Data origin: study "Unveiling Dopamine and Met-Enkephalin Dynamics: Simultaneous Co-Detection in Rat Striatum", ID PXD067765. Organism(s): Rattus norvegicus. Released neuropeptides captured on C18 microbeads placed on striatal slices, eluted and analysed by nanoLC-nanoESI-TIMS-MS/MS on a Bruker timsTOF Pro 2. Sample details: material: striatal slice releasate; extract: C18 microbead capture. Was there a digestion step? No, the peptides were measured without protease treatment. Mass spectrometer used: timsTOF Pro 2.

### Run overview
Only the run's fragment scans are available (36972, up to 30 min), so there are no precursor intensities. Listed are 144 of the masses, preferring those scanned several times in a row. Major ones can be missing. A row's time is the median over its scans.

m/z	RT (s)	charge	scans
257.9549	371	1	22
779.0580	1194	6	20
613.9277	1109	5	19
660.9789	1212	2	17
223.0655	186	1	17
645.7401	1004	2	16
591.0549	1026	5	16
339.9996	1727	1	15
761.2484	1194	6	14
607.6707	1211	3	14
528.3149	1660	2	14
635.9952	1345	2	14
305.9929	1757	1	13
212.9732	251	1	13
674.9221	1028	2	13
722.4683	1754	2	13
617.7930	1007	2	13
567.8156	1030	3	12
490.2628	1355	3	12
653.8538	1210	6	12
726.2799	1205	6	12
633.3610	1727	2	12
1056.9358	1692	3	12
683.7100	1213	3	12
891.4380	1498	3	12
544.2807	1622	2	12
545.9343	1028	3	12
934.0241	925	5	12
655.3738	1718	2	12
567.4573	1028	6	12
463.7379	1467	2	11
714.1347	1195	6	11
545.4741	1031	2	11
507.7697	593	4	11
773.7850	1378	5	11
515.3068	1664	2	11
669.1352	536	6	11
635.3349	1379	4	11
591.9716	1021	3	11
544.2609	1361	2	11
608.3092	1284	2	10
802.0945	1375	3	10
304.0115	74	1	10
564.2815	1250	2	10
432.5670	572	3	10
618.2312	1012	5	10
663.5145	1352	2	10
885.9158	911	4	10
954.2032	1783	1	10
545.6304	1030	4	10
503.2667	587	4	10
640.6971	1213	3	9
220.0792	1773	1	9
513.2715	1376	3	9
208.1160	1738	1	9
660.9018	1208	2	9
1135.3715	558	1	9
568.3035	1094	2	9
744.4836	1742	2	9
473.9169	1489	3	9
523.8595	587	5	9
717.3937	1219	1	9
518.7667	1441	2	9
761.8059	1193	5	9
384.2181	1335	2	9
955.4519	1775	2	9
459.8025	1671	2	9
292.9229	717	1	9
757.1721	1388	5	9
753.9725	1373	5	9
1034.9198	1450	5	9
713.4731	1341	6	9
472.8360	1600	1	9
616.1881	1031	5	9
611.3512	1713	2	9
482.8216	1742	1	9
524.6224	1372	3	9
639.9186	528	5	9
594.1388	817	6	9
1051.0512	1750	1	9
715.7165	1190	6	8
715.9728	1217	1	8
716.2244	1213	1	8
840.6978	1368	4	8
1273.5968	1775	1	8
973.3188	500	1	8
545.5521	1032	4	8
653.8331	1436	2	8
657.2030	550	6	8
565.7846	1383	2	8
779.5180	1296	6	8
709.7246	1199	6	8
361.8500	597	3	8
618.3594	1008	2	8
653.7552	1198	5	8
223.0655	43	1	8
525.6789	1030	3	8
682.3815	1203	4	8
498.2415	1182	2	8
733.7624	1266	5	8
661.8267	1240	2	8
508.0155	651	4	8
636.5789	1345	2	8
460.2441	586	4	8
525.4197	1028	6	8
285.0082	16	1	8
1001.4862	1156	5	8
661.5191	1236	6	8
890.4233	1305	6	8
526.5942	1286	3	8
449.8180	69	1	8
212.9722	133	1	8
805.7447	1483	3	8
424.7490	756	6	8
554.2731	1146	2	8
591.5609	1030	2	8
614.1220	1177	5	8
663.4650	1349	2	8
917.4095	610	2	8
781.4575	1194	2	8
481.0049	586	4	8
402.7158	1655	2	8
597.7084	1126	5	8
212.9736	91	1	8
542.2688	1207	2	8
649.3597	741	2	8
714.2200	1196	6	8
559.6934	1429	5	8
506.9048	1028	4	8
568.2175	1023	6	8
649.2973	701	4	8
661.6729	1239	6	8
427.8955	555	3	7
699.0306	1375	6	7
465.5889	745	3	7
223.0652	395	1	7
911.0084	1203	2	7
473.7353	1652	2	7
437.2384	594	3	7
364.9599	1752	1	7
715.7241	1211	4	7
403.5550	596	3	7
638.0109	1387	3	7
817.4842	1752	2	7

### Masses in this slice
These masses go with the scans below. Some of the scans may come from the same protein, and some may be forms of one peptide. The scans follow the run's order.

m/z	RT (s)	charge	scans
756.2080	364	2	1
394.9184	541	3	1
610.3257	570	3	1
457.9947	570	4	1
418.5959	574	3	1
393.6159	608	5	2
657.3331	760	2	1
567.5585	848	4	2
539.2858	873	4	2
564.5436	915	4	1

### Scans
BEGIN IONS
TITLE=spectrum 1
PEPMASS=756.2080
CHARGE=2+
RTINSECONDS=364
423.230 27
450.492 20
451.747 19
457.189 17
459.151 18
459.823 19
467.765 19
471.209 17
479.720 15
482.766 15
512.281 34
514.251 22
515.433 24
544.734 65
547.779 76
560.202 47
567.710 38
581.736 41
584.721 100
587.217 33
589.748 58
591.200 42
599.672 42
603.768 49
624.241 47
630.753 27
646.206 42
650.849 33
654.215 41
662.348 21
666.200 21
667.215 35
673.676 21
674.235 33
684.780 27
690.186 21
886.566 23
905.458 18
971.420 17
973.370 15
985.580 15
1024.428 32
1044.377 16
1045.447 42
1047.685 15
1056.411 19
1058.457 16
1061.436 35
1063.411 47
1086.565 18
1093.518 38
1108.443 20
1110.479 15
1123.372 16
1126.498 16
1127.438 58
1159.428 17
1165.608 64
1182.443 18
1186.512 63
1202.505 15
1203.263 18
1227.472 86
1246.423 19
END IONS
ID: no peptide assigned

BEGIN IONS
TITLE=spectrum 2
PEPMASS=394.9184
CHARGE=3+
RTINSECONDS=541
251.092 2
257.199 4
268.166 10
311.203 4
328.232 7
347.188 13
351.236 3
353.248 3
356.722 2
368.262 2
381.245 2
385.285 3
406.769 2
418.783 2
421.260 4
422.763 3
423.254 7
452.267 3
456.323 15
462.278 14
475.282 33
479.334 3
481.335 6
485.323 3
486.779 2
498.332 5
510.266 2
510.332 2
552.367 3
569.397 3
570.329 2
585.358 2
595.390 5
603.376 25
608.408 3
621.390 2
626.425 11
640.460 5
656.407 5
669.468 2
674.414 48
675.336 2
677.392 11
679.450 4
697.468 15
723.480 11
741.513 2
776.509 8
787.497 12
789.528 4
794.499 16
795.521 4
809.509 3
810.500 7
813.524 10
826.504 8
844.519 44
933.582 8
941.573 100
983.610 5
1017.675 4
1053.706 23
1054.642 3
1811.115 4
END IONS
ID: KLPGIAKKKAE
Confidence: high
Other candidates: none in contention
Peak labels: 347.188 = y(3)+; 475.282 = y(4)+; 603.376 = y(5)+; 674.414 = y(6)+; 787.497 = y(7)+; 844.519 = y(8)+; 422.763 = y(8)++; 941.573 = y(9)+; 1054.642 = y(10)+; 418.783 = b(8)++; 585.358 = y(5)-H2O+; 656.407 = y(6)-H2O+; 826.504 = y(8)-H2O+; 462.278 = y(9)-H2O++; 1017.675 = b(10)-H2O+; 257.199 = internal-KK; 268.166 = internal-LPG; 328.232 = internal-AKK; 381.245 = internal-LPGI; 385.285 = internal-KKK; 456.323 = internal-AKKK; 595.390 = internal-PGIAKK

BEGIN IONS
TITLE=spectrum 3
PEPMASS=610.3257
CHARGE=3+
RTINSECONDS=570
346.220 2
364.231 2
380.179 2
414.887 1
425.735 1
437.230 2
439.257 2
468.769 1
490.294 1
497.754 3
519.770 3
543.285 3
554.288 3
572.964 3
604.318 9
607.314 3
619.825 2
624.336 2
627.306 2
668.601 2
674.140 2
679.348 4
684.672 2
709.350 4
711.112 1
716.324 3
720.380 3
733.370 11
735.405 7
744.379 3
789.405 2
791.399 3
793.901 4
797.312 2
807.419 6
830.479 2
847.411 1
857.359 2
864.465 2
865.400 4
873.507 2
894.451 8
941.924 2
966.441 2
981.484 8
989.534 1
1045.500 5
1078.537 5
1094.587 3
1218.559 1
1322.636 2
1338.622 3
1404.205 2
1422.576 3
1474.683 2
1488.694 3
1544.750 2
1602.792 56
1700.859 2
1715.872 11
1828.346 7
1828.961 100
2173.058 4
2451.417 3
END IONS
ID: LLHENKLSSSETKNTK
Confidence: high
Other candidates: none in contention
Peak labels: 490.294 = y(4)+; 720.380 = y(6)+; 807.419 = y(7)+; 894.451 = y(8)+; 981.484 = y(9)+; 733.370 = y(13)++; 1602.792 = y(14)+; 1715.872 = y(15)+; 364.231 = b(3)+; 607.314 = b(5)+; 735.405 = b(6)+; 619.825 = b(11)++; 791.399 = b(14)++; 789.405 = y(7)-H2O+; 346.220 = b(3)-H2O+; 830.479 = b(7)-H2O+; 1322.636 = b(12)-NH3+; 604.318 = precursor-H2O+++; 1828.961 = precursor+

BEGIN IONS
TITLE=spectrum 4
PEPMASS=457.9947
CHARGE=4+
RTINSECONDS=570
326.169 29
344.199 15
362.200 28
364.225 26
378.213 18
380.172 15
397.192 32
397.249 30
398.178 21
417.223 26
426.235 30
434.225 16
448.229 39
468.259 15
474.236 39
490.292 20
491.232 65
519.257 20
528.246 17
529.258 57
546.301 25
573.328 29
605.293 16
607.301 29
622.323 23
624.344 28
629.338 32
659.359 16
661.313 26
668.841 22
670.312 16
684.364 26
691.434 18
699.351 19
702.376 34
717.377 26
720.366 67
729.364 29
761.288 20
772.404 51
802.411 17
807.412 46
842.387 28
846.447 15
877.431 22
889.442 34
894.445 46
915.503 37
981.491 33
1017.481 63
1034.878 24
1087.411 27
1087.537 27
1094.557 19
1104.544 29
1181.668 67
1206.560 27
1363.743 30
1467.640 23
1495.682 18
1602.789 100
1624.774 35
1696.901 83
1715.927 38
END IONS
The same neutral mass as scan 3, in a different charge state and at about the same time. The peaks in common include scan 3's b(3)+, b(5)+, y(4)+, y(6)+, y(7)+, y(8)+, y(9)+ and y(14)+.
ID: LLHENKLSSSETKNTK
Confidence: high
Other candidates: none in contention
Peak labels: 362.200 = y(3)+; 490.292 = y(4)+; 720.366 = y(6)+; 807.412 = y(7)+; 894.445 = y(8)+; 981.491 = y(9)+; 491.232 = y(9)++; 1094.557 = y(10)+; 668.841 = y(12)++; 1602.789 = y(14)+; 1715.927 = y(15)+; 364.225 = b(3)+; 607.301 = b(5)+; 468.259 = b(8)++; 670.312 = b(12)++; 344.199 = y(3)-H2O+; 573.328 = y(5)-H2O+; 702.376 = y(6)-H2O+; 877.431 = y(8)-NH3+; 717.377 = b(6)-H2O+; 546.301 = b(10)-H2O++; 661.313 = b(12)-H2O++

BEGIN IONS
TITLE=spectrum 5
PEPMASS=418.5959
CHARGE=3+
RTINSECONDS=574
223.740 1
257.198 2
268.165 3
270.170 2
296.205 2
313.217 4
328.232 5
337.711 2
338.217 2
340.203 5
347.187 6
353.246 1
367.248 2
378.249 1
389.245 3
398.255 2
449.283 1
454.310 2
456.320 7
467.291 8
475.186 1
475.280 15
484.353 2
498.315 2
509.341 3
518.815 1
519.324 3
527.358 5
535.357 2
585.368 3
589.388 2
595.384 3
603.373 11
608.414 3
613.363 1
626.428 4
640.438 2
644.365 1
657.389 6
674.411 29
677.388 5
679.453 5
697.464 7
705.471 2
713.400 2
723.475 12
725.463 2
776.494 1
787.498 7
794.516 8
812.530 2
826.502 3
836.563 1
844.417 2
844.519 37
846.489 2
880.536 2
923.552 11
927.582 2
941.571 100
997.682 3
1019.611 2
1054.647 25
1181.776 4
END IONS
Relative to scan 2, the neutral mass is about 71.03 Da heavier. Shared peaks include scan 2's y(3)+, y(4)+, y(5)+, y(6)+, y(7)+, y(8)+, y(9)+ and y(10)+. Shifted by that mass, divided by the ion's charge: that scan's b(8)++ to 454.310 (b(9)++ here).
ID: AKLPGIAKKKAE
Confidence: high
Other candidates: none in contention
Peak labels: 347.187 = y(3)+; 475.280 = y(4)+; 603.373 = y(5)+; 674.411 = y(6)+; 337.711 = y(6)++; 787.498 = y(7)+; 844.519 = y(8)+; 941.571 = y(9)+; 1054.647 = y(10)+; 313.217 = b(3)+; 467.291 = b(5)+; 454.310 = b(9)++; 585.368 = y(5)-H2O+; 657.389 = y(6)-NH3+; 826.502 = y(8)-H2O+; 923.552 = y(9)-H2O+; 518.815 = y(10)-H2O++; 519.324 = y(10)-NH3++; 449.283 = b(5)-H2O+; 509.341 = b(10)-H2O++; 257.198 = internal-KK; 268.165 = internal-LPG; 328.232 = internal-AKK; 456.320 = internal-AKKK; 595.384 = internal-PGIAKK

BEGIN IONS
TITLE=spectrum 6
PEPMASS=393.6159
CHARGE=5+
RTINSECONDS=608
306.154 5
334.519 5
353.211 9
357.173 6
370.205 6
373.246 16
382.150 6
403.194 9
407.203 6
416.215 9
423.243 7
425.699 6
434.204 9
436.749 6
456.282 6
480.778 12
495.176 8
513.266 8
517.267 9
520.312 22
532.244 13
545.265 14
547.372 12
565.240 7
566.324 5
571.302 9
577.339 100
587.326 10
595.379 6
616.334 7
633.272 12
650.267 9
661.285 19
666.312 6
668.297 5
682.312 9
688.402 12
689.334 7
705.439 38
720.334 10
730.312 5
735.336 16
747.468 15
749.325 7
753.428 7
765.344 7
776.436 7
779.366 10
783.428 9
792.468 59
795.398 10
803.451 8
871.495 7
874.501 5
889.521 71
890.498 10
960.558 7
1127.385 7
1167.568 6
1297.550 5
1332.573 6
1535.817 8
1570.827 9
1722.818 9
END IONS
ID: KPPAHEESKAPSKGFVVR
Confidence: fairly high
Other candidates: none in contention
Peak labels: 373.246 = y(3)+; 520.312 = y(4)+; 577.339 = y(5)+; 705.439 = y(6)+; 353.211 = y(6)++; 792.468 = y(7)+; 889.521 = y(8)+; 960.558 = y(9)+; 480.778 = y(9)++; 1570.827 = y(14)+; 688.402 = y(6)-NH3+; 871.495 = y(8)-H2O+; 436.749 = y(8)-NH3++; 306.154 = internal-PAH; 370.205 = internal-PSKG; 416.215 = internal-ESKA; 517.267 = internal-PSKGF; 532.244 = internal-PPAHE; 616.334 = internal-PSKGFV; 661.285 = internal-PPAHEE

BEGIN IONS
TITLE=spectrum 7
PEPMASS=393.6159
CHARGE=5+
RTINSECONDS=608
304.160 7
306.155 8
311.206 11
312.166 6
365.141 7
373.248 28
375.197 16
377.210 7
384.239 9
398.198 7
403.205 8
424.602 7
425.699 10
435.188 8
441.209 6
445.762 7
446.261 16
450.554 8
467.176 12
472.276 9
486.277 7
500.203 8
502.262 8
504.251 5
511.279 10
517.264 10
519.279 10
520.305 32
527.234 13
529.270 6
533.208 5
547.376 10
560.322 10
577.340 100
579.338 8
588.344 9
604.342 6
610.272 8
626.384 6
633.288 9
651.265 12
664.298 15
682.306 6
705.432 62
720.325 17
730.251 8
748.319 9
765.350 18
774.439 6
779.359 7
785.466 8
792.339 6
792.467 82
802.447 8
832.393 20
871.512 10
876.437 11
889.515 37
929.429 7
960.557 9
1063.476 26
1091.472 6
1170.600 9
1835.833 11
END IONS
Same precursor as scan 6 and at about the same time. Shared peaks include scan 6's y(3)+, y(5)+, y(6)+, y(7)+, y(8)+ and y(9)+.
ID: KPPAHEESKAPSKGFVVR
Confidence: high
Other candidates: none in contention
Peak labels: 373.248 = y(3)+; 577.340 = y(5)+; 705.432 = y(6)+; 792.467 = y(7)+; 889.515 = y(8)+; 960.557 = y(9)+; 588.344 = y(11)++; 560.322 = y(5)-NH3+; 871.512 = y(8)-H2O+; 579.338 = y(11)-H2O++; 377.210 = b(4)-NH3+; 529.270 = b(10)-H2O++; 304.160 = internal-GFV; 306.155 = internal-PAH; 403.205 = internal-PPAH; 435.188 = internal-PAHE; 517.264 = internal-PSKGF; 651.265 = internal-PAHEES

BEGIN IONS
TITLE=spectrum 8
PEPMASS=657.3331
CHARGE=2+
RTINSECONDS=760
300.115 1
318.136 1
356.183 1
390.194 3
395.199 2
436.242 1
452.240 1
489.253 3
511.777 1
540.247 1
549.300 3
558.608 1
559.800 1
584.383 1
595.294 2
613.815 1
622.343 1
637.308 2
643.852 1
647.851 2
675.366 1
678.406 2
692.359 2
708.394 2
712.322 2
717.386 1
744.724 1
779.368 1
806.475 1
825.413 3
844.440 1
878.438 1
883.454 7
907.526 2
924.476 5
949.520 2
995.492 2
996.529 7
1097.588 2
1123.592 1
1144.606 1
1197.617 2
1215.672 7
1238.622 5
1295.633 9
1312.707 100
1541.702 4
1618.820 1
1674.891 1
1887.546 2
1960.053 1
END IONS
ID: SETLGSHLVAKDG
Confidence: high
Other candidates: none in contention
Peak labels: 390.194 = y(4)+; 489.253 = y(5)+; 883.454 = y(9)+; 996.529 = y(10)+; 1097.588 = y(11)+; 549.300 = y(11)++; 613.815 = y(12)++; 318.136 = b(3)+; 712.322 = b(7)+; 825.413 = b(8)+; 924.476 = b(9)+; 995.492 = b(10)+; 1123.592 = b(11)+; 1238.622 = b(12)+; 300.115 = b(3)-H2O+; 395.199 = internal-LGSH

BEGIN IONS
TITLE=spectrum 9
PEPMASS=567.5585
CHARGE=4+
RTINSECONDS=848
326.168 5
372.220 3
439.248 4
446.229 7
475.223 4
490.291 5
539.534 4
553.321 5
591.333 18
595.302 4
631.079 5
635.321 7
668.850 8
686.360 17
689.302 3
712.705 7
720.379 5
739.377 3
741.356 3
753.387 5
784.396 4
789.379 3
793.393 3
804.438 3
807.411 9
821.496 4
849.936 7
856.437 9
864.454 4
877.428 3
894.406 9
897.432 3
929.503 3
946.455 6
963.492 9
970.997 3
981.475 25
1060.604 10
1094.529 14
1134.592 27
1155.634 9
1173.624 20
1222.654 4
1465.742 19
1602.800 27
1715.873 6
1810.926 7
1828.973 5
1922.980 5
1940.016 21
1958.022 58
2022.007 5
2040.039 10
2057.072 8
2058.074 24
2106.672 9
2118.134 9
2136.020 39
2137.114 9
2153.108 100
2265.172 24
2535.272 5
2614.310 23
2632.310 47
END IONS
Compared with scan 3, the neutral mass is about 438.25 Da heavier. The peaks in common include that scan's y(4)+, y(6)+, y(7)+, y(9)+, y(14)+ and y(15)+.
ID: LPVELLHENKLSSSETKNTK
Confidence: high
Other candidates: none in contention
Peak labels: 490.291 = y(4)+; 591.333 = y(5)+; 720.379 = y(6)+; 807.411 = y(7)+; 981.475 = y(9)+; 1094.529 = y(10)+; 1222.654 = y(11)+; 668.850 = y(12)++; 446.229 = y(12)+++; 1465.742 = y(13)+; 1602.800 = y(14)+; 1715.873 = y(15)+; 1828.973 = y(16)+; 1958.022 = y(17)+; 2057.072 = y(18)+; 686.360 = y(18)+++; 439.248 = b(4)+; 1173.624 = b(10)+; 789.379 = y(7)-H2O+; 877.428 = y(8)-NH3+; 963.492 = y(9)-H2O+; 793.393 = y(14)-NH3++; 849.936 = y(15)-NH3++; 1810.926 = y(16)-H2O+; 1940.016 = y(17)-H2O+; 970.997 = y(17)-NH3++; 2040.039 = y(18)-NH3+; 2137.114 = y(19)-NH3+; 1155.634 = b(10)-H2O+; 326.168 = internal-PVE

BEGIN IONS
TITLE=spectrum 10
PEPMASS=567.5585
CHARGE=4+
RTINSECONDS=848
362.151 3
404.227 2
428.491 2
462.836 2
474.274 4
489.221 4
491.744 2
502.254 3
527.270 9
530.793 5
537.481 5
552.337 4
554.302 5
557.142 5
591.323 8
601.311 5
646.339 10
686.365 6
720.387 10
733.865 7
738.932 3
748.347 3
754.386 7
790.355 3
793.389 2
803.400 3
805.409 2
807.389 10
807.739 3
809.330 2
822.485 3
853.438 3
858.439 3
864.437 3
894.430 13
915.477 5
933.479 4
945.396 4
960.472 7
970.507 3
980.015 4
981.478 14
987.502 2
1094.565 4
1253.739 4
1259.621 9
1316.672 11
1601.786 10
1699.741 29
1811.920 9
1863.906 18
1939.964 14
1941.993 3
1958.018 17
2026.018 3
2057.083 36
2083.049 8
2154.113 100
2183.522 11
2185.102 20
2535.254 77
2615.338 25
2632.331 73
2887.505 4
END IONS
The same precursor as scan 9 and at about the same time. The peaks in common include scan 9's y(6)+, y(9)+, y(17)+, y(18)+ and y(18)+++.
ID: LPVELLHENKLSSSETKNTK
Confidence: high
Other candidates: none in contention
Peak labels: 720.387 = y(6)+; 894.430 = y(8)+; 981.478 = y(9)+; 1094.565 = y(10)+; 858.439 = y(15)++; 1958.018 = y(17)+; 2057.083 = y(18)+; 686.365 = y(18)+++; 2154.113 = y(19)+; 552.337 = b(5)+; 793.389 = y(14)-NH3++; 1811.920 = y(16)-NH3+; 1939.964 = y(17)-H2O+; 970.507 = y(17)-H2O++

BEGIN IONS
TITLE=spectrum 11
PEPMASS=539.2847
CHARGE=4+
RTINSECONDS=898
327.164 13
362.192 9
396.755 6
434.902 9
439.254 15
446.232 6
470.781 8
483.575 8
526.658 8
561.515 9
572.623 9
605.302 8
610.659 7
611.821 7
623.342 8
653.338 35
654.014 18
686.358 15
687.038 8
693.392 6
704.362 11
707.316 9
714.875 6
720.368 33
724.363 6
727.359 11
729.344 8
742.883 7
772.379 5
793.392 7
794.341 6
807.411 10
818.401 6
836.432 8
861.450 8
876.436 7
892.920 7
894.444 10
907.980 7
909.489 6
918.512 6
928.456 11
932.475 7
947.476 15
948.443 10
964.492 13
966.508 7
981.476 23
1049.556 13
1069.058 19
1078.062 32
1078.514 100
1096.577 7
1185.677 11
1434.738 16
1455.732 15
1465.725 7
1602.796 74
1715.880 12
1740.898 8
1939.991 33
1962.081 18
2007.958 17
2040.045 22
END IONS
Against scan 9, the neutral mass is about 113.10 Da lighter. Recurring here: scan 9's y(6)+, y(7)+, y(9)+, y(12)+++, y(13)+, y(14)+, y(15)+ and y(18)+++.
ID: PVELLHENKLSSSETKNTK
Confidence: high
Other candidates: none in contention
Peak labels: 362.192 = y(3)+; 720.368 = y(6)+; 807.411 = y(7)+; 894.444 = y(8)+; 981.476 = y(9)+; 611.821 = y(11)++; 446.232 = y(12)+++; 1465.725 = y(13)+; 1602.796 = y(14)+; 1715.880 = y(15)+; 572.623 = y(15)+++; 653.338 = y(17)+++; 686.358 = y(18)+++; 439.254 = b(4)+; 932.475 = b(8)+; 1434.738 = b(13)+; 2007.958 = b(18)+; 876.436 = y(8)-H2O+; 724.363 = y(13)-H2O++; 793.392 = y(14)-NH3++; 1939.991 = y(17)-H2O+; 2040.045 = y(18)-NH3+

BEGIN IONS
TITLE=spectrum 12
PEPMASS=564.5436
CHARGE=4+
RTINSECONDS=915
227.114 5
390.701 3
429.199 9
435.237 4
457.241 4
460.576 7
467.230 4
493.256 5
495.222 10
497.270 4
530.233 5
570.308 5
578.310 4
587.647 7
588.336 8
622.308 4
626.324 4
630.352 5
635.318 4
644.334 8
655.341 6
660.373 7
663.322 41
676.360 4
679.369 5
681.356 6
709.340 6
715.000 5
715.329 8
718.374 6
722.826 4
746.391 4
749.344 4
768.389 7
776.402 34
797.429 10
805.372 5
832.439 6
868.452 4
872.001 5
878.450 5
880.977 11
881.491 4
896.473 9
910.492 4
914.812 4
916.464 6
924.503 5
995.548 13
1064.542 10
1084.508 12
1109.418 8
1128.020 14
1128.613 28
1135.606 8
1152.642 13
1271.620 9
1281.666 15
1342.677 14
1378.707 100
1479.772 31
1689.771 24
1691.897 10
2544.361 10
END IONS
ID: PHPYPALTPEQKKELADIAH
Confidence: high
Other candidates: none in contention
Peak labels: 227.114 = y(2)+; 768.389 = y(7)+; 896.473 = y(8)+; 1152.642 = y(10)+; 1281.666 = y(11)+; 1378.707 = y(12)+; 1479.772 = y(13)+; 832.439 = y(15)++; 880.977 = y(16)++; 587.647 = y(16)+++; 495.222 = b(4)+; 663.322 = b(6)+; 776.402 = b(7)+; 878.450 = y(8)-H2O+; 1135.606 = y(10)-NH3+; 681.356 = y(12)-NH3++; 872.001 = y(16)-H2O++; 1342.677 = b(12)-NH3+; 467.230 = a(4)+; 635.318 = a(6)+; 429.199 = internal-ELAD; 881.491 = y(16)++ isotope

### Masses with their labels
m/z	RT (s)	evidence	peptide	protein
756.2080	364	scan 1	not assigned	-
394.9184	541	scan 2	KLPGIAKKKAE	Rtn3
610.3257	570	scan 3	LLHENKLSSSETKNTK	Rtn3
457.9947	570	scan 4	LLHENKLSSSETKNTK	Rtn3
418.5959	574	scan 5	AKLPGIAKKKAE	Rtn3
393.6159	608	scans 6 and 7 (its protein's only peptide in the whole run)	KPPAHEESKAPSKGFVVR	Hdlbp (rests on one peptide)
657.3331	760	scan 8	SETLGSHLVAKDG	Rtn3
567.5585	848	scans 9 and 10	LPVELLHENKLSSSETKNTK	Rtn3
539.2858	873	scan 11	PVELLHENKLSSSETKNTK	Rtn3
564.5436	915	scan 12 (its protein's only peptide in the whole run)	PHPYPALTPEQKKELADIAH	Aldoa (rests on one peptide)

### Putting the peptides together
- Scans 2, 3, 4, 5, 8, 9, 10 and 11: 6 peptides of Reticulon-3 (Rtn3, Q6RJR6). These scans cover residues 85-97, 615-634 and 929-940 of its 940 residues.